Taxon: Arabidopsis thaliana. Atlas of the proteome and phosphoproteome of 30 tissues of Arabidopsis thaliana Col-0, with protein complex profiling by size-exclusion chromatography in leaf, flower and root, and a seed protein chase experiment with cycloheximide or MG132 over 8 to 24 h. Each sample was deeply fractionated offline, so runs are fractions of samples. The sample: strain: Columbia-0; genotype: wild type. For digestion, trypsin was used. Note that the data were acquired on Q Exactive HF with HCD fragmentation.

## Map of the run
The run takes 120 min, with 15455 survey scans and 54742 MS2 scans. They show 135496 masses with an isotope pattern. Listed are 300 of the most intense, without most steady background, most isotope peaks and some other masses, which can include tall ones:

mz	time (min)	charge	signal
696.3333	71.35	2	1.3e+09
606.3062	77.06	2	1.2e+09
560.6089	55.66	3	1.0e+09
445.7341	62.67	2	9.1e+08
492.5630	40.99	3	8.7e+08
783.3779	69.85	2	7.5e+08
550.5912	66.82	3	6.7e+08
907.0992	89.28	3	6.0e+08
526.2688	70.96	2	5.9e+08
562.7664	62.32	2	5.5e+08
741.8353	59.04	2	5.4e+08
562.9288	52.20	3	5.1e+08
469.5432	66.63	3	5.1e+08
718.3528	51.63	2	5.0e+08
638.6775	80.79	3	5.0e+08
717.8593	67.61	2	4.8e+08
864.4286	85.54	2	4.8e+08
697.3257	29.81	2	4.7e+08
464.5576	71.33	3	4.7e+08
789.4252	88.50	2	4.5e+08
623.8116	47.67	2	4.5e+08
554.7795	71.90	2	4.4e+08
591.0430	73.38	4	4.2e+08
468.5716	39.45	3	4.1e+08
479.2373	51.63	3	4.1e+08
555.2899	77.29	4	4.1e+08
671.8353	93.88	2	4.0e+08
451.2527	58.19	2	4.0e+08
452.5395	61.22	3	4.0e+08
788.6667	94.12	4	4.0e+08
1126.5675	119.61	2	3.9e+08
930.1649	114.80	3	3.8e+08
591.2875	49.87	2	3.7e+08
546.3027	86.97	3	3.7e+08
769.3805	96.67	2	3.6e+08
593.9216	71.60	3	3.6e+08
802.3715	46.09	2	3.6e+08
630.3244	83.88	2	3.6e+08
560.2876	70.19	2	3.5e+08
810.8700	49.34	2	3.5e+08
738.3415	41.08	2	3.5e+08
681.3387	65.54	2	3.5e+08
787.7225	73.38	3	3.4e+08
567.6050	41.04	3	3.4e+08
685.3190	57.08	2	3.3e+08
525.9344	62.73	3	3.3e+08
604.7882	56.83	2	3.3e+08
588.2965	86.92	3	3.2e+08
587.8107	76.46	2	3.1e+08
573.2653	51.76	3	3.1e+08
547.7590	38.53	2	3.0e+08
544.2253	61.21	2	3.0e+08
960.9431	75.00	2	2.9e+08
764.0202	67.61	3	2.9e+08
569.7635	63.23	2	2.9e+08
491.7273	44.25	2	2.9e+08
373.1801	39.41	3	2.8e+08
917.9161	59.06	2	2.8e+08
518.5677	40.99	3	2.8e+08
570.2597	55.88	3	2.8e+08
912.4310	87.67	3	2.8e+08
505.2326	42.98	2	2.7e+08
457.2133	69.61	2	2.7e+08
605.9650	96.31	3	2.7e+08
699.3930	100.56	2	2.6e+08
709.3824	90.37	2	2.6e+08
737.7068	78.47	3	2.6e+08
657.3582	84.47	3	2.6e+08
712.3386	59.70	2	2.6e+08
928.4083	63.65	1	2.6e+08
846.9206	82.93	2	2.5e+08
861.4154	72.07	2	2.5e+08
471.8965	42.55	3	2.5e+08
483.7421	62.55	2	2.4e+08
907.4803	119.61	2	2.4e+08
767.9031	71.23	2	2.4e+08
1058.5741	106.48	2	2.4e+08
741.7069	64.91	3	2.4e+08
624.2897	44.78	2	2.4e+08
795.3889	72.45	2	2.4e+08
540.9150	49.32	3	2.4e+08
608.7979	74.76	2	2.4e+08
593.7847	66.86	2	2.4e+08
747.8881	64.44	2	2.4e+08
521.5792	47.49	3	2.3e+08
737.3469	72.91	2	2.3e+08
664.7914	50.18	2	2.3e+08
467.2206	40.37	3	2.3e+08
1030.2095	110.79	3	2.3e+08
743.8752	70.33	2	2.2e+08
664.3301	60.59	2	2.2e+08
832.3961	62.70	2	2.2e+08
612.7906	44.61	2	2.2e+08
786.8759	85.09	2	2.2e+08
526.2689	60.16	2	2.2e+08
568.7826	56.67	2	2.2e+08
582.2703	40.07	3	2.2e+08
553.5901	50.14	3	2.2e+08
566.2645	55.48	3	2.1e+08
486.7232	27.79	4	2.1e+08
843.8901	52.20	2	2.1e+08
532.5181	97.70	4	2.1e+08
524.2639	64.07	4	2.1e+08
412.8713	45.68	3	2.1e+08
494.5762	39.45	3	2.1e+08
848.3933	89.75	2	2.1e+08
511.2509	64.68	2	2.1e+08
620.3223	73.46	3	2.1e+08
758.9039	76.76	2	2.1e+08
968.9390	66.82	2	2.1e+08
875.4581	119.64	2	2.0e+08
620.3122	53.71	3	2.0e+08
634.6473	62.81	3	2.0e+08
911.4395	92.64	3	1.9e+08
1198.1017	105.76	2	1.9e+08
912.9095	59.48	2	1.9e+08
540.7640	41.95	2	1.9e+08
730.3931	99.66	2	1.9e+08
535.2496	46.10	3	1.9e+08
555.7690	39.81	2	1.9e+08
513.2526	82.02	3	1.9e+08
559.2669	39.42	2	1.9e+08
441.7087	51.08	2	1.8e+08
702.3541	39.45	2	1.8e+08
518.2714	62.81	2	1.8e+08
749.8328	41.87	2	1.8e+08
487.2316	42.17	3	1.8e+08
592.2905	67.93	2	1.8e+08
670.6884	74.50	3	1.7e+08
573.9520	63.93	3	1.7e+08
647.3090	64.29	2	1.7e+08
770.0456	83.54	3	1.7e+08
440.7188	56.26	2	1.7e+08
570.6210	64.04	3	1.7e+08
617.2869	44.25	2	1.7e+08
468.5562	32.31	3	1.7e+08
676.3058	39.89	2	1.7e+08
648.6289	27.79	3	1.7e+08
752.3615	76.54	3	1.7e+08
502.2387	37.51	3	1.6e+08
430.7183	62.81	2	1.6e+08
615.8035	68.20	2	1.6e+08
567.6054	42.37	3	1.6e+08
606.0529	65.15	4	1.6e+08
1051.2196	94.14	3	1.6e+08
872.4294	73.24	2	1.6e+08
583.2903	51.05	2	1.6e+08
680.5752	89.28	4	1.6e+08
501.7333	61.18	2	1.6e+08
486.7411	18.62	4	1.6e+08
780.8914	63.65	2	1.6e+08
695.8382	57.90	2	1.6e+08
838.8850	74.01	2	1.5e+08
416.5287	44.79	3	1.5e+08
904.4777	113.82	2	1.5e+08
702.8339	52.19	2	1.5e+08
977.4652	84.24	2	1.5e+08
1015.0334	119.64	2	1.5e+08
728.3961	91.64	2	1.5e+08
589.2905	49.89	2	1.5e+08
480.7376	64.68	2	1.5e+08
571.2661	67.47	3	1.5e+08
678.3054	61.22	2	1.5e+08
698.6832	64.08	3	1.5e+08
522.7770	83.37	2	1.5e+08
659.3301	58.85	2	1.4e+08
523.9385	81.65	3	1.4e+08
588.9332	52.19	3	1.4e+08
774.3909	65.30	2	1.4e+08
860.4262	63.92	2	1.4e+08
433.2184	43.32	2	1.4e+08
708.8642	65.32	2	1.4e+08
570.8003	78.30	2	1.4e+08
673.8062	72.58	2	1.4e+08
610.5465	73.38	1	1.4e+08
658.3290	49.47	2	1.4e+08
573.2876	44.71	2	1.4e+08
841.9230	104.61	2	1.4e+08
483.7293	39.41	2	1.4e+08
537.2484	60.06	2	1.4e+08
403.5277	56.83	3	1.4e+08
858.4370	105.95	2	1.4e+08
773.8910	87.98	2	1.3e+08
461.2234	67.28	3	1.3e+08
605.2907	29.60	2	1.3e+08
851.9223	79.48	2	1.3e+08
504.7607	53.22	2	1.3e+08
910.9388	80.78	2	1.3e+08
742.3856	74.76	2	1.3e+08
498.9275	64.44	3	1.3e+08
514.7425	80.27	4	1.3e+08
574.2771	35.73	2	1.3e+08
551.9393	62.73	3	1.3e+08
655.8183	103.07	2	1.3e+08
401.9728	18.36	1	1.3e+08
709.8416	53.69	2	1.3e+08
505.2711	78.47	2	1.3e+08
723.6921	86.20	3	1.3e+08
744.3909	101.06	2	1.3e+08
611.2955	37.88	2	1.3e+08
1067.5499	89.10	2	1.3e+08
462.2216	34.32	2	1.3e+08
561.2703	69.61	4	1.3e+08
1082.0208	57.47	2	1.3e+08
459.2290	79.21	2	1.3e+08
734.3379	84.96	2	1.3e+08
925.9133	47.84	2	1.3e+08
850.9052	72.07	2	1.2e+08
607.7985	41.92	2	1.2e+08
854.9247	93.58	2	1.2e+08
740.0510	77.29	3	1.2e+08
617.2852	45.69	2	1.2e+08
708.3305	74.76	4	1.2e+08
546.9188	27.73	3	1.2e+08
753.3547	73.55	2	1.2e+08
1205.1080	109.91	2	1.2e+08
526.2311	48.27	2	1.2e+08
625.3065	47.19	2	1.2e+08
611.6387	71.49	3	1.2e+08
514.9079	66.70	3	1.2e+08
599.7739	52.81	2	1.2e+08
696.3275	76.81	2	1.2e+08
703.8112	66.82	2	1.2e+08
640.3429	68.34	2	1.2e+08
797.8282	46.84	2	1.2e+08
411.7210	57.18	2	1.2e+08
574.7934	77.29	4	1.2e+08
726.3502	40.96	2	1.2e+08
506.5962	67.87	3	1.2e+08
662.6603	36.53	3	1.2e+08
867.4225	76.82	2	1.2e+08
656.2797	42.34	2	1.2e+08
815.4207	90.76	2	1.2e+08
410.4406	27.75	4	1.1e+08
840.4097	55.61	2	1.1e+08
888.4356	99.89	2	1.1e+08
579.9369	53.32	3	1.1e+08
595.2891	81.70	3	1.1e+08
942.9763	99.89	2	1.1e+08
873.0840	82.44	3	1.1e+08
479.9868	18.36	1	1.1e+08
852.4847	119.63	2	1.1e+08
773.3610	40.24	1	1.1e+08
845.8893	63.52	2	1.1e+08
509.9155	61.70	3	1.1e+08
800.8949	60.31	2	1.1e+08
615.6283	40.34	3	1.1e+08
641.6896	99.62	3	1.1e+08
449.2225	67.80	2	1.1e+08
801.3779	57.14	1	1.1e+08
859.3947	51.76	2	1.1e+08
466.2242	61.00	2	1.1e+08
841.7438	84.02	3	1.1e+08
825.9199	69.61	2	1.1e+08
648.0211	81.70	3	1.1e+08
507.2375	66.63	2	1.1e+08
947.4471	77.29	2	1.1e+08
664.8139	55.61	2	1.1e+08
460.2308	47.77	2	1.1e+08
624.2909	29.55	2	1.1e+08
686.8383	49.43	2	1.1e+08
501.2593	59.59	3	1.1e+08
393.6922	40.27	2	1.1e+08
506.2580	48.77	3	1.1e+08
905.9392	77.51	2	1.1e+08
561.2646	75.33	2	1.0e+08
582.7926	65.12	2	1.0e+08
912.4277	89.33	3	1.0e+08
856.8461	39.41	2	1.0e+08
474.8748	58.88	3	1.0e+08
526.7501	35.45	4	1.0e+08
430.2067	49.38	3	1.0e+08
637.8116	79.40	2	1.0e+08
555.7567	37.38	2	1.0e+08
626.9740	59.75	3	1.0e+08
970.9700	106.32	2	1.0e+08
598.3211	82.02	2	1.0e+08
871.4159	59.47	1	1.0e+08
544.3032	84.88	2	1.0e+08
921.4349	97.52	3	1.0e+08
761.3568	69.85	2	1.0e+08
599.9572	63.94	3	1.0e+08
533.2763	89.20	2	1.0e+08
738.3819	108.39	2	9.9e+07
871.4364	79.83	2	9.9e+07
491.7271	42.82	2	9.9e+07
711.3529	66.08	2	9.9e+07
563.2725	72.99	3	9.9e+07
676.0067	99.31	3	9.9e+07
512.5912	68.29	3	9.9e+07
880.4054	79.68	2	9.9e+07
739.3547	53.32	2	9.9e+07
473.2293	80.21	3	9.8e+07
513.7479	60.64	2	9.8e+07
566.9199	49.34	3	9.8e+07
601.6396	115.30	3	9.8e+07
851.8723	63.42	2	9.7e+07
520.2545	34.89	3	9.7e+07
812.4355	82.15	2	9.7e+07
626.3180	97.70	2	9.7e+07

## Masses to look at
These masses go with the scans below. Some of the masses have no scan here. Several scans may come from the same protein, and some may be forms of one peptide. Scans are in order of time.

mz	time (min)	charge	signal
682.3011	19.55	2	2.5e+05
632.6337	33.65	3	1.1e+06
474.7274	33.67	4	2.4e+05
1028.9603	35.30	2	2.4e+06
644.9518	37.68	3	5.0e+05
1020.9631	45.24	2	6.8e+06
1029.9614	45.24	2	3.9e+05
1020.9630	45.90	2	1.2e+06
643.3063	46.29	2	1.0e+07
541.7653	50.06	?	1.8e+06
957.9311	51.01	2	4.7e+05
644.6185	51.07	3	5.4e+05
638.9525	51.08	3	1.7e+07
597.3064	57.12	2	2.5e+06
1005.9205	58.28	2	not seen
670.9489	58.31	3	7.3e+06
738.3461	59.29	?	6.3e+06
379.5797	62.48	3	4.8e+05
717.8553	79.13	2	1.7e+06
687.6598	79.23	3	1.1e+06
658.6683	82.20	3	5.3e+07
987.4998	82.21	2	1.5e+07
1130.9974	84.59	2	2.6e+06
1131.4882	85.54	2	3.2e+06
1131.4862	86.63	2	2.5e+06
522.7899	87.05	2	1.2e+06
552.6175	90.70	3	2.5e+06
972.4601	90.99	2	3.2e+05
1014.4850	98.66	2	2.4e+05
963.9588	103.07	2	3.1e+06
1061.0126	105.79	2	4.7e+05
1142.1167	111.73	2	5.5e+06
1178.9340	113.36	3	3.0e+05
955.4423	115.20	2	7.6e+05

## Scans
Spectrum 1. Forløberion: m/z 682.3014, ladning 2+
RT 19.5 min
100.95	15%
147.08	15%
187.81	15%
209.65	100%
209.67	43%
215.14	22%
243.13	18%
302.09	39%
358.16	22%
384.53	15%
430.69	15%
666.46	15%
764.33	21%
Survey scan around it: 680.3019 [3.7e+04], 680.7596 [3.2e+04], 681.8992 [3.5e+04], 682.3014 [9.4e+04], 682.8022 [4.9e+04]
Peptide: LEDASENDSAGKQ
Probability: 90%
From: PRLI-interacting factor A (At5g19900, A0A384LM88)
Peak labels: 147.08 = y1, 243.13 = b2, 358.16 = b3, 215.14 = a2

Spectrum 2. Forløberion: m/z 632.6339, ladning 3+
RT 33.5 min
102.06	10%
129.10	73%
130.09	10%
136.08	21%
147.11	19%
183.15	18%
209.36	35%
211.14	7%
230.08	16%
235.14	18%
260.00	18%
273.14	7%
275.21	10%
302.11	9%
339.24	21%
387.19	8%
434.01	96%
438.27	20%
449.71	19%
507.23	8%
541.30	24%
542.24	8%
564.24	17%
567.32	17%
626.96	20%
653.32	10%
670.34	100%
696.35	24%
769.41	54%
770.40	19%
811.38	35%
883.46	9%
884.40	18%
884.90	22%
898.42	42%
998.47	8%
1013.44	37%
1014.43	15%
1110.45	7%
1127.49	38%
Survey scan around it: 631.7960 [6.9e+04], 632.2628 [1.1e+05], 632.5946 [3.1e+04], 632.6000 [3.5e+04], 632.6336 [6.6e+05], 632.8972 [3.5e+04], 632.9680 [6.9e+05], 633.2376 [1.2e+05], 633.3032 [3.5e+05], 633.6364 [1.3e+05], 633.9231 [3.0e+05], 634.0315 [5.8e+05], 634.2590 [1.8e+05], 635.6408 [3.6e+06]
Peptide: KPISDEVNDSDEEYKK
Probability: 99%
From: Uncharacterized protein T2E22.20 (T2E22.20, Q9C7A7)
Peak labels: 147.11 = y1, 275.21 = y2, 438.27 = y3, 567.32 = y4, 696.35 = y5, 811.38 = y6, 898.42 = y7, 449.71 = y7^2, 1013.44 = y8, 507.23 = y8^2, 1127.49 = y9, 564.24 = y9^2, 884.40 = y15^2, 339.24 = b3, 541.30 = b5, 670.34 = b6, 769.41 = b7, 883.46 = b8, 998.47 = b9, 129.10 = y1-H2O, 130.09 = y1-NH3, 1110.45 = y9-NH3, 653.32 = b6-NH3, 626.96 = p-NH3^3, 183.15 = int PI-CO, 211.14 = int PI, 230.08 = int ND, 542.24 = int PISDE, 102.06 = E immonium, 136.08 = Y immonium, 884.90 = y15^2 iso1

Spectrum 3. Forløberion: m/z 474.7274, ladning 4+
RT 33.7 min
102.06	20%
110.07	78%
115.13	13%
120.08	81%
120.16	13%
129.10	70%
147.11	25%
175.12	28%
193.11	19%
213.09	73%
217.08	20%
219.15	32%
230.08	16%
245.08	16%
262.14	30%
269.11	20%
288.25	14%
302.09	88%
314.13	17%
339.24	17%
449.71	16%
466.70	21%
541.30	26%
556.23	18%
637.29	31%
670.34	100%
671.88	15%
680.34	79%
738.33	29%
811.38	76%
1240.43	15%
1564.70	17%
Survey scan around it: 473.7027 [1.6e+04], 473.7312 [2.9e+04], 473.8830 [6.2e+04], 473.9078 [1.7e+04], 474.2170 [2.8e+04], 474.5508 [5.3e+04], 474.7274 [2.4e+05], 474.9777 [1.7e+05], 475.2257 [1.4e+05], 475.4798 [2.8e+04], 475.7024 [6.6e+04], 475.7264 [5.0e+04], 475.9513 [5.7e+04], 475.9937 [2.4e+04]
Same neutral mass as scan 2, at another charge and at about the same time. Recurring here: scan 2's b3, b5, b6, y1 and y7^2.
Peptide: KPISDEVNDSDEEYKK
Probability: 90%
From: Uncharacterized protein T2E22.20 (T2E22.20, Q9C7A7)
Peak labels: 147.11 = y1, 449.71 = y7^2, 339.24 = b3, 541.30 = b5, 670.34 = b6, 129.10 = y1-H2O, 102.06 = E immonium

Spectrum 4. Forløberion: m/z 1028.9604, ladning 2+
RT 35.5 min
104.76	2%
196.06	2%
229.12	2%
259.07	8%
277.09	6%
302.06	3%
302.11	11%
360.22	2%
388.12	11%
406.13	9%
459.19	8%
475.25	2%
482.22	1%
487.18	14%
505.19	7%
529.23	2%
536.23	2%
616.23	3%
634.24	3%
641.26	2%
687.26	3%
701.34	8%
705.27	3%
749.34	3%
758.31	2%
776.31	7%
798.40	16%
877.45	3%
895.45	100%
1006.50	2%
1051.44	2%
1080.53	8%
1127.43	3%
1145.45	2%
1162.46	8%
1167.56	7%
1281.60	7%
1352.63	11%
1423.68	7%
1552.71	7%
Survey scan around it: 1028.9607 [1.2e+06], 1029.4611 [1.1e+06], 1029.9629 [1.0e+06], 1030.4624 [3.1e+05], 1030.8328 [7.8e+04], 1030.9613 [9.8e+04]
Peptide: EM(ox)EVEAANSGQPPPEDNVK
Probability: 99%
From: Uncharacterized protein T2E22.20 (T2E22.20, Q9C7A7)
Peak labels: 360.22 = y3, 475.25 = y4, 701.34 = y6, 798.40 = y7, 895.45 = y8, 1080.53 = y10, 1167.56 = y11, 1281.60 = y12, 1352.63 = y13, 1423.68 = y14, 1552.71 = y15, 277.09 = b2, 406.13 = b3, 505.19 = b4, 634.24 = b5, 705.27 = b6, 776.31 = b7, 1162.46 = b11, 877.45 = y8-H2O, 1006.50 = y9-NH3, 259.07 = b2-H2O, 388.12 = b3-H2O, 487.18 = b4-H2O, 616.23 = b5-H2O, 687.26 = b6-H2O, 758.31 = b7-H2O, 1145.45 = b11-NH3, 229.12 = int EV, 536.23 = int PPPED

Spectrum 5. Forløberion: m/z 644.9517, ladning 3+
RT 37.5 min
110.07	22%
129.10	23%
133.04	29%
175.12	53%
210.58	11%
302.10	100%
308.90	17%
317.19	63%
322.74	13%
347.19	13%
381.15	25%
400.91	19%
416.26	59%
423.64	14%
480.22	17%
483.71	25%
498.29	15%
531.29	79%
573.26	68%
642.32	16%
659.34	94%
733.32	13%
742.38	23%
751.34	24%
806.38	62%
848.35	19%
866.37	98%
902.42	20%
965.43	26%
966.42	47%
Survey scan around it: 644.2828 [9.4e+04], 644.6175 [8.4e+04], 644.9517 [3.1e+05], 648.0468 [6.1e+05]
Peptide: ENHVAAEDVC(cam)M(ox)QDVAAR selected as M+2
Probability: 99%
From: PRLI-interacting factor A (At5g19900, A0A384LM88)
Peak labels: 175.12 = y1, 317.19 = y3, 416.26 = y4, 531.29 = y5, 659.34 = y6, 806.38 = y7, 966.42 = y8, 483.71 = y8^2, 381.15 = b3, 480.22 = b4, 751.34 = b7, 866.37 = b8, 965.43 = b9, 642.32 = y6-NH3, 742.38 = y7-CH4SO, 902.42 = y8-CH4SO, 733.32 = b7-H2O, 848.35 = b8-H2O, 110.07 = H immonium, 133.04 = C(cam) immonium

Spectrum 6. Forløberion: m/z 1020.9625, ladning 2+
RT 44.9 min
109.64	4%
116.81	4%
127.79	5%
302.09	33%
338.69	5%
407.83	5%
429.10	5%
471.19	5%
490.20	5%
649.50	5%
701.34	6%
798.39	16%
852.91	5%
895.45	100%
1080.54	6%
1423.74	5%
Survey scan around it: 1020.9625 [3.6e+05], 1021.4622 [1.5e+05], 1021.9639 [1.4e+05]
Compared with scan 4, this peptide measures about 16.00 Da lighter. The peaks in common include that scan's y6, y7, y8 and y10.
Peptide: EMEVEAANSGQPPPEDNVK
Probability: 60%
From: Uncharacterized protein T2E22.20 (T2E22.20, Q9C7A7), if the peptide is right
Peak labels: 701.34 = y6, 798.39 = y7, 895.45 = y8, 1080.54 = y10, 471.19 = b4-H2O

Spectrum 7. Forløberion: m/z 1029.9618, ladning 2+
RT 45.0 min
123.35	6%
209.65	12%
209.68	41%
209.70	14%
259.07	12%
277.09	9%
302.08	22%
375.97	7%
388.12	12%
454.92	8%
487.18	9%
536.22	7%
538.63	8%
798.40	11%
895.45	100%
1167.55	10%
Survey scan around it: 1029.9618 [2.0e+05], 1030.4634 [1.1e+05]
Peptide: EM(ox)EVEAANSGQPPPEDNVK selected as M+2
Probability: 60%
From: Uncharacterized protein T2E22.20 (T2E22.20, Q9C7A7), if the peptide is right
Peak labels: 798.40 = y7, 895.45 = y8, 1167.55 = y11, 277.09 = b2, 259.07 = b2-H2O, 388.12 = b3-H2O, 487.18 = b4-H2O

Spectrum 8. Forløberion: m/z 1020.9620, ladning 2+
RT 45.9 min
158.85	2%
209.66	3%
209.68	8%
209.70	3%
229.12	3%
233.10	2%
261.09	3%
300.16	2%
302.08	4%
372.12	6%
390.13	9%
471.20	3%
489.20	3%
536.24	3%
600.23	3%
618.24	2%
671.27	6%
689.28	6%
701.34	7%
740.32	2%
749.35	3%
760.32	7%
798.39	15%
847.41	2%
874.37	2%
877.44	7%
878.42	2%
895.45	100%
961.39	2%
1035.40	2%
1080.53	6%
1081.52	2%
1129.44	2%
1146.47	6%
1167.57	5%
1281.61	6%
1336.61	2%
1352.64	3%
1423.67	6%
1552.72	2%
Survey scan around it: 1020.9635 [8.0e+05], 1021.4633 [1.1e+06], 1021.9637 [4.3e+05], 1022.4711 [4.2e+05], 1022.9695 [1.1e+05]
Against scan 4, this peptide measures about 16.00 Da lighter. The peaks in common include that scan's y7, y8, y10, y11, y12, y13, y14 and y15. Shifted by that mass: scan 4's b2 to 261.09, b3 to 390.13, b4 to 489.20, b5 to 618.24, b6 to 689.28.
Peptide: EMEVEAANSGQPPPEDNVK
Probability: 99%
From: Uncharacterized protein T2E22.20 (T2E22.20, Q9C7A7)
Peak labels: 701.34 = y6, 798.39 = y7, 895.45 = y8, 1080.53 = y10, 1167.57 = y11, 1281.61 = y12, 1352.64 = y13, 1423.67 = y14, 1552.72 = y15, 261.09 = b2, 390.13 = b3, 489.20 = b4, 618.24 = b5, 689.28 = b6, 760.32 = b7, 874.37 = b8, 961.39 = b9, 1146.47 = b11, 877.44 = y8-H2O, 878.42 = y8-NH3, 372.12 = b3-H2O, 471.20 = b4-H2O, 600.23 = b5-H2O, 671.27 = b6-H2O, 1129.44 = b11-NH3, 233.10 = a2, 229.12 = int EV, 300.16 = int VEA, 536.24 = int PPPED

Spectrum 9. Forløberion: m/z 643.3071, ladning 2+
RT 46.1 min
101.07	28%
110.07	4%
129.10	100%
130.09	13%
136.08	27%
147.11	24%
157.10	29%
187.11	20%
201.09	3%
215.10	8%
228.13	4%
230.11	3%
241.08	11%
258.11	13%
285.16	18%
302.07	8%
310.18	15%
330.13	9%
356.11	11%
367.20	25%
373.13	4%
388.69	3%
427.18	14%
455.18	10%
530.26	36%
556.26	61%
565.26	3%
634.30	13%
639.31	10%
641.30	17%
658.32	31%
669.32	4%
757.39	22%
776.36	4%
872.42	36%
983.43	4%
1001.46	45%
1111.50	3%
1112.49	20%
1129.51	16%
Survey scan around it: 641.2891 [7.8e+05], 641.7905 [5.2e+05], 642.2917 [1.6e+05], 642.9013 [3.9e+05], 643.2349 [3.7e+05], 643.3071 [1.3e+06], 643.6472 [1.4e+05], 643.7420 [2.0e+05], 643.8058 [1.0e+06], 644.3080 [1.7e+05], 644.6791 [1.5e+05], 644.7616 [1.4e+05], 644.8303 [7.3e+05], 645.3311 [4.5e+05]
Peptide: GVQEDVQYGYK
Probability: 99%
From: hypothetical protein (AT9943_LOCUS3375, A0A7G2DZJ8) (or a close relative)
Peak labels: 147.11 = y1, 310.18 = y2, 367.20 = y3, 530.26 = y4, 658.32 = y5, 757.39 = y6, 872.42 = y7, 1001.46 = y8, 1129.51 = y9, 565.26 = y9^2, 157.10 = b2, 285.16 = b3, 130.09 = y1-NH3, 641.30 = y5-NH3, 1111.50 = y9-H2O, 1112.49 = y9-NH3, 556.26 = y9-H2O^2, 129.10 = a2, 634.30 = p-H2O^2, 187.11 = int DV-CO, 215.10 = int DV, 228.13 = int VQ, 230.11 = int QE-CO, 258.11 = int QE, 373.13 = int QED, 101.07 = Q immonium, 136.08 = Y immonium

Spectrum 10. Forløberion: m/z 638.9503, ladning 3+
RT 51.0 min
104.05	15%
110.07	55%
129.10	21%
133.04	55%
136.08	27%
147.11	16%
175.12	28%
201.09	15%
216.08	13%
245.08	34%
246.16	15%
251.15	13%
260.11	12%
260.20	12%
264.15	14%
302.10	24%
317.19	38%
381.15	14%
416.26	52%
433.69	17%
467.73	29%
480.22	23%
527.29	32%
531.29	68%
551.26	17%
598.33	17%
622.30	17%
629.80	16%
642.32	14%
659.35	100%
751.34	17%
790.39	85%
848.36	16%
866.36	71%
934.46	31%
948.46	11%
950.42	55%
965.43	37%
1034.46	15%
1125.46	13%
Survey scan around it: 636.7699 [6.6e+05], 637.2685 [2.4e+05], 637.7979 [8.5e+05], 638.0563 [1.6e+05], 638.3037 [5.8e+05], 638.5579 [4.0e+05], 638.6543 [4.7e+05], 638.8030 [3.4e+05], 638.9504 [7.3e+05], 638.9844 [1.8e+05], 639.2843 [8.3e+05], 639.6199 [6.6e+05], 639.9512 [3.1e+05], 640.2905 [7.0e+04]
Peptide: ENHVAAEDVC(cam)MQDVAAR
Probability: 99%
From: PRLI-interacting factor A (At5g19900, A0A384LM88)
Peak labels: 175.12 = y1, 246.16 = y2, 317.19 = y3, 416.26 = y4, 531.29 = y5, 659.35 = y6, 790.39 = y7, 950.42 = y8, 381.15 = b3, 480.22 = b4, 551.26 = b5, 622.30 = b6, 751.34 = b7, 866.36 = b8, 433.69 = b8^2, 965.43 = b9, 1125.46 = b10, 642.32 = y6-NH3, 848.36 = b8-H2O, 201.09 = int AE, 245.08 = int ED, 260.11 = int VC(cam), 104.05 = M immonium, 110.07 = H immonium, 133.04 = C(cam) immonium

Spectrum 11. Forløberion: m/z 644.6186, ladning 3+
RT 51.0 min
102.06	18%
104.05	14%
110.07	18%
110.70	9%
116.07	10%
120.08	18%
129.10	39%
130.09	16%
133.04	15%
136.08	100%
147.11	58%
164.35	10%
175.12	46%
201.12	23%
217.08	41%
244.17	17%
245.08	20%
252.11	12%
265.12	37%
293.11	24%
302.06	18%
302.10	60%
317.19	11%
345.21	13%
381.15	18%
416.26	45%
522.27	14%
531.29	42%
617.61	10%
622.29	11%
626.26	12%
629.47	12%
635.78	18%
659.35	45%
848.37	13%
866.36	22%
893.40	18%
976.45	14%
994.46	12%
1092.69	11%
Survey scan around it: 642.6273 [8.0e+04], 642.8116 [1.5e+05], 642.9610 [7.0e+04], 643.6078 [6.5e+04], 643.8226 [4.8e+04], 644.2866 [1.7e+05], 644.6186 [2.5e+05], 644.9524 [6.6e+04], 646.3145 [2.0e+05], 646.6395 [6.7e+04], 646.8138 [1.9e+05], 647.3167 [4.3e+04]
Peptide: ENHVAAEDVC(cam)M(ox)QDVAAR selected as M+1
Probability: 99%
From: PRLI-interacting factor A (At5g19900, A0A384LM88)
Peak labels: 175.12 = y1, 317.19 = y3, 416.26 = y4, 531.29 = y5, 659.35 = y6, 381.15 = b3, 622.29 = b6, 866.36 = b8, 102.06 = a1, 104.05 = M immonium, 110.07 = H immonium, 133.04 = C(cam) immonium

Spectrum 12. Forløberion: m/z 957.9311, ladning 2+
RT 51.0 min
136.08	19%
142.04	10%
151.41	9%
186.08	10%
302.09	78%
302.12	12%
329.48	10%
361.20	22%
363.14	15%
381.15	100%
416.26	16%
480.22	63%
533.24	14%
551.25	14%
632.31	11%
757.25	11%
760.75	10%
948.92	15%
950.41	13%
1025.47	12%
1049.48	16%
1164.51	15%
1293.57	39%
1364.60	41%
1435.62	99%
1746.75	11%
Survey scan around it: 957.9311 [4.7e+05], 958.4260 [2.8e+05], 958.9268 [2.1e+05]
Same neutral mass as scan 10, in a different charge state and at about the same time. Recurring here: that scan's b3, b4, b5, y4 and y8.
Peptide: ENHVAAEDVC(cam)MQDVAAR
Probability: 90%
From: PRLI-interacting factor A (At5g19900, A0A384LM88)
Peak labels: 416.26 = y4, 950.41 = y8, 1049.48 = y9, 1164.51 = y10, 1293.57 = y11, 1364.60 = y12, 1435.62 = y13, 381.15 = b3, 480.22 = b4, 551.25 = b5, 363.14 = b3-H2O, 533.24 = b5-H2O, 948.92 = p-H2O^2

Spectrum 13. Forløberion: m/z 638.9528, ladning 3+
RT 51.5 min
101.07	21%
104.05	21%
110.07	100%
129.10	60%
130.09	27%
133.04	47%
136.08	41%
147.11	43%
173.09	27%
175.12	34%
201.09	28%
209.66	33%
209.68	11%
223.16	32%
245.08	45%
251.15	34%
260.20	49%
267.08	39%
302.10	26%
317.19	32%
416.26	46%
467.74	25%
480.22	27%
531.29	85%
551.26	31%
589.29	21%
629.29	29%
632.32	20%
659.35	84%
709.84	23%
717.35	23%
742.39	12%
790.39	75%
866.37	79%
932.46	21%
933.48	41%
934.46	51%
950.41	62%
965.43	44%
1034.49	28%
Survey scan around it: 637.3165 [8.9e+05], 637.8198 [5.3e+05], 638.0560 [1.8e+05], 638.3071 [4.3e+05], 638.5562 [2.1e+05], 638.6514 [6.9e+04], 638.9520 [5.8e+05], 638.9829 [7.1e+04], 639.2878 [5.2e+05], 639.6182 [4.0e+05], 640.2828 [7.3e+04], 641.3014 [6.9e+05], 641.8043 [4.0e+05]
Same precursor as scan 10. Recurring here: that scan's b9, y1, y3, y4, y5, y6, y7 and y8.
Peptide: ENHVAAEDVC(cam)MQDVAAR
Probability: 99%
From: PRLI-interacting factor A (At5g19900, A0A384LM88)
Peak labels: 175.12 = y1, 317.19 = y3, 416.26 = y4, 531.29 = y5, 659.35 = y6, 790.39 = y7, 950.41 = y8, 480.22 = b4, 551.26 = b5, 866.37 = b8, 965.43 = b9, 173.09 = int AE-CO, 201.09 = int AE, 245.08 = int ED, 101.07 = Q immonium, 104.05 = M immonium, 110.07 = H immonium, 133.04 = C(cam) immonium

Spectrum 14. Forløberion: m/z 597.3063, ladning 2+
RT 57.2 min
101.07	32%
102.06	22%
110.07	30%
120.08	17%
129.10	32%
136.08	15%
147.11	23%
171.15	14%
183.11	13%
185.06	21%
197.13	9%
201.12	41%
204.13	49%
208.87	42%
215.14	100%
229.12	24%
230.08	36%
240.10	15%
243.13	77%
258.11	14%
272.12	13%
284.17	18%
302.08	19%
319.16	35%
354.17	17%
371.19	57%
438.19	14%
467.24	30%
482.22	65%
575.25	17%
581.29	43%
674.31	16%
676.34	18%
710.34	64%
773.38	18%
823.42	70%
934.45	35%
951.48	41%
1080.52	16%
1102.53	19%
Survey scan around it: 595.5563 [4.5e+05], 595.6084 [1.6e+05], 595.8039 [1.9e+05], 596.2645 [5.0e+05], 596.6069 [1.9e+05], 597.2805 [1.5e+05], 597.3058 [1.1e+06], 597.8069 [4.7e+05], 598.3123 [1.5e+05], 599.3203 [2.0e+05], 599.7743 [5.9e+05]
Peptide: LEQLEVYDGK
Probability: 99%
From: Regulator of chromosome condensation (RCC1) family protein (At1g19880, F4HQZ1)
Peak labels: 147.11 = y1, 204.13 = y2, 319.16 = y3, 482.22 = y4, 581.29 = y5, 710.34 = y6, 823.42 = y7, 951.48 = y8, 1080.52 = y9, 243.13 = b2, 371.19 = b3, 129.10 = y1-H2O, 934.45 = y8-NH3, 467.24 = y8-H2O^2, 354.17 = b3-NH3, 215.14 = a2, 201.12 = int EV-CO, 229.12 = int EV, 240.10 = int EQ-H2O, 258.11 = int EQ, 101.07 = Q immonium, 102.06 = E immonium, 136.08 = Y immonium

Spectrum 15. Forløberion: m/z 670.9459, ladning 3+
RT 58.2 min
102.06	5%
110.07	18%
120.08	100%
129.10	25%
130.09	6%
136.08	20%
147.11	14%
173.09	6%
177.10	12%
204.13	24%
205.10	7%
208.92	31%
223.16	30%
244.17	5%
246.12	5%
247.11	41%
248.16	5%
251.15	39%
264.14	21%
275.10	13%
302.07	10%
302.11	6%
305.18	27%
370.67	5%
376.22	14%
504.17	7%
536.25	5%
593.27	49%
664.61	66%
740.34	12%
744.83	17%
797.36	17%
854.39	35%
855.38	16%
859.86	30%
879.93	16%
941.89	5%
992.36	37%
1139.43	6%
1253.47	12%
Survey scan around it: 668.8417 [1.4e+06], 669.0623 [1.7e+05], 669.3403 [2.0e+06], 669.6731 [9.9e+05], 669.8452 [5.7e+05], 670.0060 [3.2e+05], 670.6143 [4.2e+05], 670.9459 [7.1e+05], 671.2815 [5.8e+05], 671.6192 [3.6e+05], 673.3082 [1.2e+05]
Peptide: QYDDDRSEFGGFGC(cam)ATGK selected as M+1
Probability: 80%
Alternative assignments: Q(deam)YDDDRSEFGGFGC(cam)ATGK (15%)
From: Histone-binding protein MSI1 (MSI1, O22467)
Peak labels, assuming the first: 147.11 = y1, 204.13 = y2, 305.18 = y3, 376.22 = y4, 536.25 = y5, 593.27 = y6, 740.34 = y7, 370.67 = y7^2, 797.36 = y8, 854.39 = y9, 744.83 = y14^2, 859.86 = y16^2, 129.10 = y1-H2O, 130.09 = y1-NH3, 275.10 = b2-NH3, 504.17 = b4-H2O, 992.36 = b8-NH3, 1139.43 = b9-NH3, 1253.47 = b11-NH3, 264.14 = a2, 664.61 = p-H2O^3, 173.09 = int AT, 177.10 = int FG-CO, 205.10 = int FG, 102.06 = E immonium, 120.08 = F immonium, 136.08 = Y immonium

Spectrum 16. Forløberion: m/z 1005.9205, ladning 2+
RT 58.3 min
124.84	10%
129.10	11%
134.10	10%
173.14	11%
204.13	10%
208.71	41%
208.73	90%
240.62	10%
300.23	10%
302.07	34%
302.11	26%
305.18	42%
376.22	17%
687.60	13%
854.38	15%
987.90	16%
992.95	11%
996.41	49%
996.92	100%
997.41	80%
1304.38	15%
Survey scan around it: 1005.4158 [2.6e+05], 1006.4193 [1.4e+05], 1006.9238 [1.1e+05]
Peptide: QYDDDRSEFGGFGC(cam)ATGK selected as M+1
Probability: 60%
From: Histone-binding protein MSI1 (MSI1, O22467), if the peptide is right
Peak labels: 204.13 = y2, 305.18 = y3, 376.22 = y4, 854.38 = y9, 129.10 = y1-H2O, 996.41 = p-H2O^2, 996.92 = p-NH3^2

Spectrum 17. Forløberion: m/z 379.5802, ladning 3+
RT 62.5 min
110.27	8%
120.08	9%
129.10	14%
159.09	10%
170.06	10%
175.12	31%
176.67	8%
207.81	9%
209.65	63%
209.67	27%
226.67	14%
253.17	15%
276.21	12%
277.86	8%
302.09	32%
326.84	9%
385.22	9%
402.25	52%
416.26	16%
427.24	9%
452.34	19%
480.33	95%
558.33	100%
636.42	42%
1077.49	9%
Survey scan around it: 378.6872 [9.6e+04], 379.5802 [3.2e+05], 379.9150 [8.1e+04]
Peptide: LRPLVGVNIR
Probability: 99%
From: Regulator of chromosome condensation (RCC1) family protein (At1g19880, F4HQZ1)
Peak labels: 175.12 = y1, 402.25 = y3, 558.33 = y5, 480.33 = b4, 636.42 = b6, 385.22 = y3-NH3, 253.17 = b2-NH3, 416.26 = b8-H2O^2, 452.34 = a4

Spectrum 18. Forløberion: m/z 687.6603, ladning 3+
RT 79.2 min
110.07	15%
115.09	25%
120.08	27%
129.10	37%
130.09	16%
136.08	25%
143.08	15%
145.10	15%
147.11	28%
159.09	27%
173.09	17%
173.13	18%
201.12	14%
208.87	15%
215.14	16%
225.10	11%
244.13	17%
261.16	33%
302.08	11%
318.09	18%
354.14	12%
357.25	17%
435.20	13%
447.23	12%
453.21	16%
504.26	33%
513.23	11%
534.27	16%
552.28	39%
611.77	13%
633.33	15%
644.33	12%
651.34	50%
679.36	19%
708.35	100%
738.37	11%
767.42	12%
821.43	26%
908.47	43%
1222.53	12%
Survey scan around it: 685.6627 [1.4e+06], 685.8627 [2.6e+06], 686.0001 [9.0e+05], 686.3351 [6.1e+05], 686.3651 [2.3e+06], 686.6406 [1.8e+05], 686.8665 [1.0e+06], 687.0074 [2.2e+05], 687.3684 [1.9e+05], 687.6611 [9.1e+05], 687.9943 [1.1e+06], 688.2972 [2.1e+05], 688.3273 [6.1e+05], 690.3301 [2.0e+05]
Peptide: N(deam)HTVVVSDDGQSLGFGWNK
Probability: 98%
From: Regulator of chromosome condensation (RCC1) family protein (At1g19880, F4HQZ1)
Peak labels: 147.11 = y1, 261.16 = y2, 447.23 = y3, 504.26 = y4, 708.35 = y6, 821.43 = y7, 908.47 = y8, 354.14 = b3, 453.21 = b4, 552.28 = b5, 651.34 = b6, 738.37 = b7, 513.23 = b10^2, 129.10 = y1-H2O, 130.09 = y1-NH3, 244.13 = y2-NH3, 435.20 = b4-H2O, 534.27 = b5-H2O, 633.33 = b6-H2O, 1222.53 = b12-H2O, 611.77 = b12-H2O^2, 225.10 = a2, 173.13 = int TV-CO, 201.12 = int TV, 318.09 = int SDD, 110.07 = H immonium, 120.08 = F immonium, 159.09 = W immonium

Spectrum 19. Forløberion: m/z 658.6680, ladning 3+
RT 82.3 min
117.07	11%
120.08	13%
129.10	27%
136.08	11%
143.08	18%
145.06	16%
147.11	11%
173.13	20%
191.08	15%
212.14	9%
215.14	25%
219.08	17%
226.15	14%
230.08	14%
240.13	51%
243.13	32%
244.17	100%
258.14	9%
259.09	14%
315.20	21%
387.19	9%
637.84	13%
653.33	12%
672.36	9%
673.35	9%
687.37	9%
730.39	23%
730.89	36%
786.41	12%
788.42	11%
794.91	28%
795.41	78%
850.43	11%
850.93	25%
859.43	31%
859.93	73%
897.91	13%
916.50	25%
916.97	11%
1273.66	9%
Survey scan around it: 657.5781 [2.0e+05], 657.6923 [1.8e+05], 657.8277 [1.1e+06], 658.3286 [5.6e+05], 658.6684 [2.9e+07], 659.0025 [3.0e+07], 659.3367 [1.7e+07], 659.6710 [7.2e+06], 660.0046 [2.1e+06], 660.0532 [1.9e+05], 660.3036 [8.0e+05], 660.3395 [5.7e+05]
Peptide: GSLEESVEEVKEETLAPK
Probability: 90%
From: Regulator of chromosome condensation (RCC1) family protein (At1g19880, F4HQZ1)
Peak labels: 147.11 = y1, 244.17 = y2, 315.20 = y3, 145.06 = b2, 258.14 = b3, 387.19 = b4, 129.10 = y1-H2O, 226.15 = y2-H2O, 240.13 = b3-H2O, 117.07 = a2

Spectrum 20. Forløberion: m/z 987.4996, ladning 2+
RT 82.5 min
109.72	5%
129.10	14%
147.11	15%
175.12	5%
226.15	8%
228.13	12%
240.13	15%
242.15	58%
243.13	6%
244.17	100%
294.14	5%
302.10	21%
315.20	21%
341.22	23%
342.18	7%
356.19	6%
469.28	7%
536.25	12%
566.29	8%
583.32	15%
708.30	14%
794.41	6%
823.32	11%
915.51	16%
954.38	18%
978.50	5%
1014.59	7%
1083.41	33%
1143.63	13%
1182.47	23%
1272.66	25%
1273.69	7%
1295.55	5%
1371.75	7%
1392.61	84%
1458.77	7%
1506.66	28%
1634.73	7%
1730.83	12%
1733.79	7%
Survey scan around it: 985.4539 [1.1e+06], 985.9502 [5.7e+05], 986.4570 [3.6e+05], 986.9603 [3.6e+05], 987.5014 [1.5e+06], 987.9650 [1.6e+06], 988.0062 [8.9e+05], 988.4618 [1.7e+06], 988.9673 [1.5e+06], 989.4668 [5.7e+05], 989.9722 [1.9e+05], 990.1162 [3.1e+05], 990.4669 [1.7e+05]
The same neutral mass as scan 19, in a different charge state and at about the same time. The peaks in common include that scan's y1, y2 and y3.
Peptide: GSLEESVEEVKEETLAPK
Probability: 99%
From: Regulator of chromosome condensation (RCC1) family protein (At1g19880, F4HQZ1)
Peak labels: 147.11 = y1, 244.17 = y2, 315.20 = y3, 915.51 = y8, 1014.59 = y9, 1143.63 = y10, 1272.66 = y11, 1371.75 = y12, 1458.77 = y13, 794.41 = y14^2, 1730.83 = b16, 129.10 = y1-H2O, 226.15 = y2-H2O, 240.13 = b3-H2O, 978.50 = p-H2O^2
Apparently also in the isolation window: IQVQNPIVEMDGDEMTR [z=2] - 175.12 = y1, 242.15 = b2, 341.22 = b3, 469.28 = b4, 536.25 = y4, 583.32 = b5, 708.30 = y6, 1083.41 = y9, 1182.47 = y10, 1392.61 = y12, 1506.66 = y13, 1733.79 = y15

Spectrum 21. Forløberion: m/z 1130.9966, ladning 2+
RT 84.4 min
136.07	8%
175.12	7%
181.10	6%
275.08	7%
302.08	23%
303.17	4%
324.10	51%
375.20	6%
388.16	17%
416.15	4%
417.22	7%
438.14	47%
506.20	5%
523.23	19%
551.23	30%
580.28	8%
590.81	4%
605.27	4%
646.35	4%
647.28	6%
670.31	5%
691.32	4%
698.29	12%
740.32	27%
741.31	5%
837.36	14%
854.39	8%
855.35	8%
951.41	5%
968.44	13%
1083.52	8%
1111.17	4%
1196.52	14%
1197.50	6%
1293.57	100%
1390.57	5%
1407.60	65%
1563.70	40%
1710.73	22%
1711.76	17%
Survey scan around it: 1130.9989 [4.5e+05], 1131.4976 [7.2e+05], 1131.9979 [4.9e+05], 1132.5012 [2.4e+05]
Peptide: YC(cam)NIFGVNPGGNLDC(cam)YNQR
Probability: 99%
From: Basic endochitinase B (CHI-B, P19171)
Peak labels: 175.12 = y1, 303.17 = y2, 417.22 = y3, 580.28 = y4, 740.32 = y5, 855.35 = y6, 1196.52 = y10, 647.28 = y11^2, 1407.60 = y12, 1563.70 = y14, 1710.73 = y15, 324.10 = b2, 438.14 = b3, 551.23 = b4, 698.29 = b5, 854.39 = b7, 968.44 = b8, 1293.57 = b12, 1390.57 = y12-NH3, 837.36 = b7-NH3, 951.41 = b8-NH3, 523.23 = a4, 275.08 = int C(cam)N, 375.20 = int NIF, 388.16 = int C(cam)NI, 136.07 = Y immonium

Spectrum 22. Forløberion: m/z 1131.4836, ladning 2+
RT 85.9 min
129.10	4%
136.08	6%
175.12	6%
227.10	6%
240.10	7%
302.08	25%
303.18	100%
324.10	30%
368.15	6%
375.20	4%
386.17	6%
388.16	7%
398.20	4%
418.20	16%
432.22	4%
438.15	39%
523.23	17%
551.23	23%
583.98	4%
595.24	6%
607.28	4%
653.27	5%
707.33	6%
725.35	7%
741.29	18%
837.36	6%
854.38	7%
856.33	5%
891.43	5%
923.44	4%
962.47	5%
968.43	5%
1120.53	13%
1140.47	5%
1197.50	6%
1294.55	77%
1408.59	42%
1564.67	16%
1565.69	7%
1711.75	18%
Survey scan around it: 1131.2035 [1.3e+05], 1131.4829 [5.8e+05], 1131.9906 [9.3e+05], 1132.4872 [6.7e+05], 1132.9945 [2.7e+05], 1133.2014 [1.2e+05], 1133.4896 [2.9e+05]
Compared with scan 21, the neutral mass is about 0.97 Da heavier. Recurring here: that scan's b2, b3, b4, b7, b8, y1 and y2. Shifted by that mass: that scan's y5 to 741.29, y6 to 856.33, y10 to 1197.50, y12 to 1408.59, y14 to 1564.67.
Peptide: YC(cam)NIFGVNPGGNLDC(cam)YN(deam)QR
Probability: 98%
From: Basic endochitinase B (CHI-B, P19171)
Peak labels: 175.12 = y1, 303.18 = y2, 418.20 = y3, 741.29 = y5, 856.33 = y6, 1140.47 = y9, 1197.50 = y10, 1294.55 = y11, 1408.59 = y12, 1564.67 = y14, 1711.75 = y15, 324.10 = b2, 438.15 = b3, 551.23 = b4, 854.38 = b7, 968.43 = b8, 837.36 = b7-NH3, 375.20 = int NIF, 388.16 = int C(cam)NI, 432.22 = int NIFG, 136.08 = Y immonium

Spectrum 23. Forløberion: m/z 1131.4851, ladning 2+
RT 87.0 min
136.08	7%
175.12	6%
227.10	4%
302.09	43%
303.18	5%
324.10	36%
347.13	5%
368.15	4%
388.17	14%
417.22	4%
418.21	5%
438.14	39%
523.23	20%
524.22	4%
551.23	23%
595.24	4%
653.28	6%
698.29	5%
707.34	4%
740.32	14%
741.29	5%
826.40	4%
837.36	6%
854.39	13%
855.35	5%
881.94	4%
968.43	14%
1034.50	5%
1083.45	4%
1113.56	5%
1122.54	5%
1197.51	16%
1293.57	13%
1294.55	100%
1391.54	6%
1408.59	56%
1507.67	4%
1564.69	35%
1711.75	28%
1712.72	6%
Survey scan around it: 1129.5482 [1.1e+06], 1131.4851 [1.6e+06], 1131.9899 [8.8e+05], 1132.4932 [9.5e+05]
The same precursor as scan 22. A modification may sit on another residue here, which would move the fragments between the two sites. The peaks in common include that scan's b7, b8, y1, y2, y10, y12, y14 and y15.
Peptide: YC(cam)NIFGVNPGGN(deam)LDC(cam)YNQR
Probability: 95%
From: Basic endochitinase B (CHI-B, P19171)
Peak labels: 175.12 = y1, 303.18 = y2, 417.22 = y3, 740.32 = y5, 855.35 = y6, 1083.45 = y8, 1197.51 = y10, 1408.59 = y12, 1507.67 = y13, 1564.69 = y14, 1711.75 = y15, 324.10 = b2, 438.14 = b3, 551.23 = b4, 698.29 = b5, 854.39 = b7, 968.43 = b8, 1294.55 = b12, 837.36 = b7-NH3, 523.23 = a4, 388.17 = int C(cam)NI, 418.21 = int FGVN, 136.08 = Y immonium

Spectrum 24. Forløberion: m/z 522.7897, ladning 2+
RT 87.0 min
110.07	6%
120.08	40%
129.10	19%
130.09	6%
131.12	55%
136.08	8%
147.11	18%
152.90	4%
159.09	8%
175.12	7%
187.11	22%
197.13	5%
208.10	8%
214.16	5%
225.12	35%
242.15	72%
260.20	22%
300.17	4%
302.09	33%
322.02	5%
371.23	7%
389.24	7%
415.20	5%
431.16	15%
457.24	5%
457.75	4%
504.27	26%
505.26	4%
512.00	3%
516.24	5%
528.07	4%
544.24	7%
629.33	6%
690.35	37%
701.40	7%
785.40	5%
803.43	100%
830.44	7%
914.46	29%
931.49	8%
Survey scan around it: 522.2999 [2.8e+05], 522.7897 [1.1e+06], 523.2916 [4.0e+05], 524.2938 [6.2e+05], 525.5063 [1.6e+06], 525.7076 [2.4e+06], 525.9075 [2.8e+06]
Peptide: LQLWDELK
Probability: 99%
From: hypothetical protein (AT9943_LOCUS3375, A0A7G2DZJ8)
Peak labels: 147.11 = y1, 260.20 = y2, 389.24 = y3, 504.27 = y4, 690.35 = y5, 803.43 = y6, 931.49 = y7, 242.15 = b2, 129.10 = y1-H2O, 130.09 = y1-NH3, 371.23 = y3-H2O, 914.46 = y7-NH3, 457.24 = y7-H2O^2, 225.12 = b2-NH3, 214.16 = a2, 300.17 = int LW, 415.20 = int LWD, 431.16 = int WDE, 544.24 = int LWDE, 159.09 = W immonium

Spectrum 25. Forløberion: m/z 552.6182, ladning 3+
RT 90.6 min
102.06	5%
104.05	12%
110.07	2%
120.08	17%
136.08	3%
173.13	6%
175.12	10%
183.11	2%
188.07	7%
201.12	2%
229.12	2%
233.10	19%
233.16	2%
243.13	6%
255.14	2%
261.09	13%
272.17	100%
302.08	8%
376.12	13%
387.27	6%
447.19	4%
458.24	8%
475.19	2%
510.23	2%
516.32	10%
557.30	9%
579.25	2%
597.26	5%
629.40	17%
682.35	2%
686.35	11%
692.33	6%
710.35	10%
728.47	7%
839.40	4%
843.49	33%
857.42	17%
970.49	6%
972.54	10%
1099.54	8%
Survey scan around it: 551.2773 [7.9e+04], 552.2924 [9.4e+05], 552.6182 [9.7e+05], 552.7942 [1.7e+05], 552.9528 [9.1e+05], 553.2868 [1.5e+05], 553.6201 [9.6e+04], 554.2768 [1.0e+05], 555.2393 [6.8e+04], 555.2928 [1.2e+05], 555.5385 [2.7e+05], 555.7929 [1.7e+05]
Peptide: SGDHLSLFLEVADPR
Probability: 99%
From: MATH domain and coiled-coil domain-containing protein At3g58210 (At3g58210, Q9M2J5)
Peak labels: 175.12 = y1, 272.17 = y2, 458.24 = y4, 557.30 = y5, 686.35 = y6, 510.23 = b5, 597.26 = b6, 710.35 = b7, 857.42 = b8, 1099.54 = b10, 255.14 = y2-NH3, 579.25 = b6-H2O, 692.33 = b7-H2O, 839.40 = b8-H2O, 173.13 = int LS-CO, 183.11 = int LS-H2O, 201.12 = int LS, 229.12 = int EV, 243.13 = int LE, 102.06 = E immonium, 110.07 = H immonium, 120.08 = F immonium
Apparently also in the isolation window: MEDVLEVLR [z=2] - 261.09 = b2, 376.12 = b3, 387.27 = y3, 475.19 = b4, 516.32 = y4, 629.40 = y5, 728.47 = y6, 843.49 = y7, 972.54 = y8

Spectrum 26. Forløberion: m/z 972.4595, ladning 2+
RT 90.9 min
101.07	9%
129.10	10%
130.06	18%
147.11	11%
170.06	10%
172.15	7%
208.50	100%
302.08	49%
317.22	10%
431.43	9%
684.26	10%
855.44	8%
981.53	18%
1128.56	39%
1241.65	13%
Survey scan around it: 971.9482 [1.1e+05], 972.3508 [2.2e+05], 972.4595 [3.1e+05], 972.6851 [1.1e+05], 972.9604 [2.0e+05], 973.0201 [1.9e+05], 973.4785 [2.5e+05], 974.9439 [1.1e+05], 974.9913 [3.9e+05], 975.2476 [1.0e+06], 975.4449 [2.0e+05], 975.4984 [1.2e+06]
Peptide: ENGGSQEIM(ox)STLEAYGIK selected as M+1
Probability: 90%
From: Sucrose-phosphate synthase 4 (SPS4, F4JLK2)
Peak labels: 147.11 = y1, 317.22 = y3, 981.53 = y9, 1128.56 = y10, 1241.65 = y11, 129.10 = y1-H2O, 684.26 = b7-H2O, 101.07 = Q immonium

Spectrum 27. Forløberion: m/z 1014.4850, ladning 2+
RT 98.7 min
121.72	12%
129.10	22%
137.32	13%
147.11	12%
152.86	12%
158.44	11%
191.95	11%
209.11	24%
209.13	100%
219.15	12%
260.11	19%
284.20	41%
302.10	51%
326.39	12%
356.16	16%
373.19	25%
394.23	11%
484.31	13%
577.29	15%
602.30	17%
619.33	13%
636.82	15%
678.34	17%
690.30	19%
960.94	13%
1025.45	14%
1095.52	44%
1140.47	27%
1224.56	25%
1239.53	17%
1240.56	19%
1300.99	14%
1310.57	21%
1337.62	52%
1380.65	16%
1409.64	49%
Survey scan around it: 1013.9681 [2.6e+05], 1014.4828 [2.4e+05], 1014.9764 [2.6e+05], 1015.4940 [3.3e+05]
Peptide: QMLFVVAVDSYDDNGNIK
Probability: 90%
From: Sucrose-phosphate synthase 4 (SPS4, F4JLK2)
Peak labels: 147.11 = y1, 1025.45 = y9, 1140.47 = y10, 1239.53 = y11, 1310.57 = y12, 1409.64 = y13, 260.11 = b2, 373.19 = b3, 619.33 = b5, 129.10 = y1-H2O, 356.16 = b3-NH3, 602.30 = b5-NH3

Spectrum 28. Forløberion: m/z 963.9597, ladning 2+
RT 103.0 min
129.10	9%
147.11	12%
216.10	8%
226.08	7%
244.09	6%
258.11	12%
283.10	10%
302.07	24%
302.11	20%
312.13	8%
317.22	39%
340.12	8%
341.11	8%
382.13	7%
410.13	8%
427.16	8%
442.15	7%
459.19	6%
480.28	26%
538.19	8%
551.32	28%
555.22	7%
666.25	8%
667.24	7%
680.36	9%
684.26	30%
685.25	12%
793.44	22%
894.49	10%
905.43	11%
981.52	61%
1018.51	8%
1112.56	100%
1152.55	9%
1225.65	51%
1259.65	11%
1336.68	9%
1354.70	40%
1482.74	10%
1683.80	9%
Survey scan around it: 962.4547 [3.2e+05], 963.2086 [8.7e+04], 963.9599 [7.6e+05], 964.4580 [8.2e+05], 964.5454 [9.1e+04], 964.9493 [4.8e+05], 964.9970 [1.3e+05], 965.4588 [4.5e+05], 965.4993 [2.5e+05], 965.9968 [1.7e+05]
Peptide: ENGGSQEIMSTLEAYGIK
Probability: 99%
From: Sucrose-phosphate synthase 4 (SPS4, F4JLK2)
Peak labels: 147.11 = y1, 317.22 = y3, 480.28 = y4, 551.32 = y5, 680.36 = y6, 793.44 = y7, 894.49 = y8, 981.52 = y9, 1112.56 = y10, 1225.65 = y11, 1354.70 = y12, 1482.74 = y13, 1683.80 = y16, 244.09 = b2, 129.10 = y1-H2O, 1336.68 = y12-H2O, 226.08 = b2-H2O, 283.10 = b3-H2O, 340.12 = b4-H2O, 341.11 = b4-NH3, 427.16 = b5-H2O, 555.22 = b6-H2O, 684.26 = b7-H2O, 685.25 = b7-NH3, 216.10 = a2, 258.11 = int QE

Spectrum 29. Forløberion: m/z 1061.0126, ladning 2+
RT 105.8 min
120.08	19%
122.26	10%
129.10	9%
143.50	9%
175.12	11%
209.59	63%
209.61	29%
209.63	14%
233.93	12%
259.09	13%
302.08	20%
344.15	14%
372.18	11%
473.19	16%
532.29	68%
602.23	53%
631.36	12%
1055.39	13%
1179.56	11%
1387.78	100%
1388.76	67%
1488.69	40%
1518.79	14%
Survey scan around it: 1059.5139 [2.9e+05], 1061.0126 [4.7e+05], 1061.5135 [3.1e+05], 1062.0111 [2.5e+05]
Peptide: DDIEEMPNSSSVVLMNVLK selected as M+1
Probability: 45%
Alternative assignments: DDIEEMPN(deam)SSSVVLMNVLK (5%); DDIEEMPNSSSVVLMN(deam)VLK (5%)
From: Sucrose-phosphate synthase 4 (SPS4, F4JLK2), if the peptide is right
Peak labels, assuming the first: 1387.78 = y13, 1518.79 = y14, 344.15 = b3, 473.19 = b4, 602.23 = b5, 129.10 = y1-H2O, 372.18 = int IEE

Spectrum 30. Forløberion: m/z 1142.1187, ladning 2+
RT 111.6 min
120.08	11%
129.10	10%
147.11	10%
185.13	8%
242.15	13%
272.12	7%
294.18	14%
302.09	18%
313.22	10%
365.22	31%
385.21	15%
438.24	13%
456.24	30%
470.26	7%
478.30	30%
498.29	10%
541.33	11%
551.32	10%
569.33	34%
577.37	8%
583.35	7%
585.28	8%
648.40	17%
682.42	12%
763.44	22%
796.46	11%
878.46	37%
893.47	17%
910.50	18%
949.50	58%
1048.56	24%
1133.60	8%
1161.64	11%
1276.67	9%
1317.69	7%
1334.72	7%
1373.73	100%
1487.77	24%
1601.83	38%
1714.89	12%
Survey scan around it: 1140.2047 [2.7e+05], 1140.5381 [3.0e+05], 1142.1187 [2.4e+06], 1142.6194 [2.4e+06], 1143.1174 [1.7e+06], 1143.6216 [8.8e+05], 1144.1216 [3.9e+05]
Peptide: AIGVDLLNNPDLVAN(deam)DAVIAFK
Probability: 99%
From: Basic endochitinase B (CHI-B, P19171)
Peak labels: 147.11 = y1, 294.18 = y2, 365.22 = y3, 478.30 = y4, 577.37 = y5, 648.40 = y6, 763.44 = y7, 878.46 = y8, 949.50 = y9, 1048.56 = y10, 1276.67 = y12, 1373.73 = y13, 1487.77 = y14, 1601.83 = y15, 1714.89 = y16, 185.13 = b2, 242.15 = b3, 456.24 = b5, 569.33 = b6, 682.42 = b7, 796.46 = b8, 910.50 = b9, 1334.72 = b13, 129.10 = y1-H2O, 438.24 = b5-H2O, 551.32 = b6-H2O, 893.47 = b9-NH3, 541.33 = a6, 1133.60 = p-NH3^2, 272.12 = int GVD, 385.21 = int IGVD, 120.08 = F immonium

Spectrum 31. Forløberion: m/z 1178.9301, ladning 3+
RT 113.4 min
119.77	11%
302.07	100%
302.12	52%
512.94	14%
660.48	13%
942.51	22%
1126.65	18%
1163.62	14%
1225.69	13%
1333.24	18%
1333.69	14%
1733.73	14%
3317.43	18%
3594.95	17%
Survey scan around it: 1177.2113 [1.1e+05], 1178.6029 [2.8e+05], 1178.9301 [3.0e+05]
Peptide: LGMGTNMYPSSALLGQN(deam)KDESIVALPVDELIEK selected as M+1
Probability: 25%
Alternative assignments: LGMGTN(deam)MYPSSALLGQNKDESIVALPVDELIEK selected as M+1 (25%); LGMGTNMYPSSALLGQ(deam)NKDESIVALPVDELIEK selected as M+1 (5%); LGMGTNMYPSSALLGQNKDESIVALPVDELIEK selected as M+2 (5%)
From: ATPase 4, plasma membrane-type (AHA4, Q9SU58), if the peptide is right
Peak labels, assuming the first: 942.51 = y8, 1126.65 = y10, 1225.69 = y11, 1333.69 = y25^2

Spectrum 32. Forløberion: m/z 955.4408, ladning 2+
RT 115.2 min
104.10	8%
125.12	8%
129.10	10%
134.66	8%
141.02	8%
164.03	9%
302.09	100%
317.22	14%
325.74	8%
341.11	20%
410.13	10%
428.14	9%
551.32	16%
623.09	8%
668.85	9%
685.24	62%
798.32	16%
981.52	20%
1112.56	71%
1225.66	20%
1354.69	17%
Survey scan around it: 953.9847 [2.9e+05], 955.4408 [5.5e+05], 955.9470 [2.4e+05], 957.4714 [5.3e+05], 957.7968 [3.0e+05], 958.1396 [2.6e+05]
Peptide: EN(-nh3)GGSQEIMSTLEAYGIK
Probability: 35%
From: Sucrose-phosphate synthase 4 (SPS4, F4JLK2), if the peptide is right
Peak labels: 317.22 = y3, 551.32 = y5, 981.52 = y9, 1112.56 = y10, 1225.66 = y11, 1354.69 = y12, 341.11 = b4, 428.14 = b5, 685.24 = b7, 798.32 = b8, 129.10 = y1-H2O, 668.85 = y12-H2O^2, 410.13 = b5-H2O

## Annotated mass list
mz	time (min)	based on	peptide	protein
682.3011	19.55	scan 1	LEDASENDSAGKQ	PRLI-interacting factor A (A0A384LM88)
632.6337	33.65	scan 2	KPISDEVNDSDEEYKK	T2E22.20
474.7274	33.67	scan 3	KPISDEVNDSDEEYKK	T2E22.20
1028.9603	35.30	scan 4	EM(ox)EVEAANSGQPPPEDNVK	T2E22.20
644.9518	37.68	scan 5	ENHVAAEDVC(cam)M(ox)QDVAAR selected as M+2	PRLI-interacting factor A (A0A384LM88)
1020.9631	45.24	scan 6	EMEVEAANSGQPPPEDNVK (uncertain)	T2E22.20, if the peptide is right
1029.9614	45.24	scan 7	EM(ox)EVEAANSGQPPPEDNVK selected as M+2 (uncertain)	T2E22.20, if the peptide is right
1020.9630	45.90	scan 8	EMEVEAANSGQPPPEDNVK	T2E22.20
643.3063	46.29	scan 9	GVQEDVQYGYK	hypothetical protein (A0A7G2DZJ8) (or a close relative)
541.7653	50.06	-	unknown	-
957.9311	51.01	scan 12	ENHVAAEDVC(cam)MQDVAAR	PRLI-interacting factor A (A0A384LM88)
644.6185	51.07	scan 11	ENHVAAEDVC(cam)M(ox)QDVAAR selected as M+1	PRLI-interacting factor A (A0A384LM88)
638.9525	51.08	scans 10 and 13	ENHVAAEDVC(cam)MQDVAAR	PRLI-interacting factor A (A0A384LM88)
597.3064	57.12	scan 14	LEQLEVYDGK	Regulator of chromosome condensation (RCC1) family protein (F4HQZ1)
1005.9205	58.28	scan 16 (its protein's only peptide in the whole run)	QYDDDRSEFGGFGC(cam)ATGK selected as M+1 (uncertain)	MSI1, if the peptide is right (rests on one peptide)
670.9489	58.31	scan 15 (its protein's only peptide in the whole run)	QYDDDRSEFGGFGC(cam)ATGK selected as M+1 (uncertain)	MSI1 (rests on one peptide)
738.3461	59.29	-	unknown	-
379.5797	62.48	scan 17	LRPLVGVNIR	Regulator of chromosome condensation (RCC1) family protein (F4HQZ1)
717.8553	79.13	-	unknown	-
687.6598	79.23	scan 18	N(deam)HTVVVSDDGQSLGFGWNK	Regulator of chromosome condensation (RCC1) family protein (F4HQZ1)
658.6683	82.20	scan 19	GSLEESVEEVKEETLAPK	Regulator of chromosome condensation (RCC1) family protein (F4HQZ1)
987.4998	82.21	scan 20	GSLEESVEEVKEETLAPK	Regulator of chromosome condensation (RCC1) family protein (F4HQZ1)
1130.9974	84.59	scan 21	YC(cam)NIFGVNPGGNLDC(cam)YNQR	CHI-B
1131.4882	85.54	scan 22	YC(cam)NIFGVNPGGNLDC(cam)YN(deam)QR	CHI-B
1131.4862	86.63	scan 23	YC(cam)NIFGVNPGGN(deam)LDC(cam)YNQR	CHI-B
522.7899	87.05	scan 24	LQLWDELK	hypothetical protein (A0A7G2DZJ8)
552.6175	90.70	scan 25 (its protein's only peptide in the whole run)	SGDHLSLFLEVADPR	At3g58210 (rests on one peptide)
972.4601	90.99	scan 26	ENGGSQEIM(ox)STLEAYGIK selected as M+1	SPS4
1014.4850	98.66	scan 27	QMLFVVAVDSYDDNGNIK	SPS4
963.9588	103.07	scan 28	ENGGSQEIMSTLEAYGIK	SPS4
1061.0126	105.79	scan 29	DDIEEMPNSSSVVLMNVLK selected as M+1 (only a guess)	SPS4, if the peptide is right
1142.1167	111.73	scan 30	AIGVDLLNNPDLVAN(deam)DAVIAFK	CHI-B
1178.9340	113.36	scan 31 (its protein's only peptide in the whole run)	LGMGTNMYPSSALLGQN(deam)KDESIVALPVDELIEK selected as M+1 (only a guess)	AHA4, if the peptide is right (rests on one peptide)
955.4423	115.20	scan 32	EN(-nh3)GGSQEIMSTLEAYGIK (only a guess)	SPS4, if the peptide is right

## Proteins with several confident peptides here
- Scans 1, 5, 10, 11, 12 and 13: 2 peptides of PRLI-interacting factor A (At5g19900, A0A384LM88). These scans cover residues 389-405 and 482-494 of its 494 residues.
- Scans 2, 3, 4 and 8: 2 peptides of Uncharacterized protein T2E22.20 (T2E22.20, Q9C7A7). These scans cover residues 117-132 and 173-191 of its 297 residues. Scans 6 and 7 may belong here too.
- Scans 9 and 24: 2 peptides of hypothetical protein (AT9943_LOCUS3375, A0A7G2DZJ8). These scans cover residues 80-87 and 525-535 of its 764 residues. 1 of the peptides could also come from a close relative.
- Scans 14, 17, 18, 19 and 20: 4 peptides of Regulator of chromosome condensation (RCC1) family protein (At1g19880, F4HQZ1). These scans cover residues 50-59, 120-138 and 415-442 of its 538 residues.
- Scans 21, 22, 23 and 30: 2 peptides of Basic endochitinase B (CHI-B, P19171). These scans cover residues 215-236 and 306-324 of its 335 residues.
- Scans 26, 27 and 28: 2 peptides of Sucrose-phosphate synthase 4 (SPS4, F4JLK2). These scans cover residues 773-790 and 1033-1050 of its 1050 residues. Scans 29 and 32 may belong here too.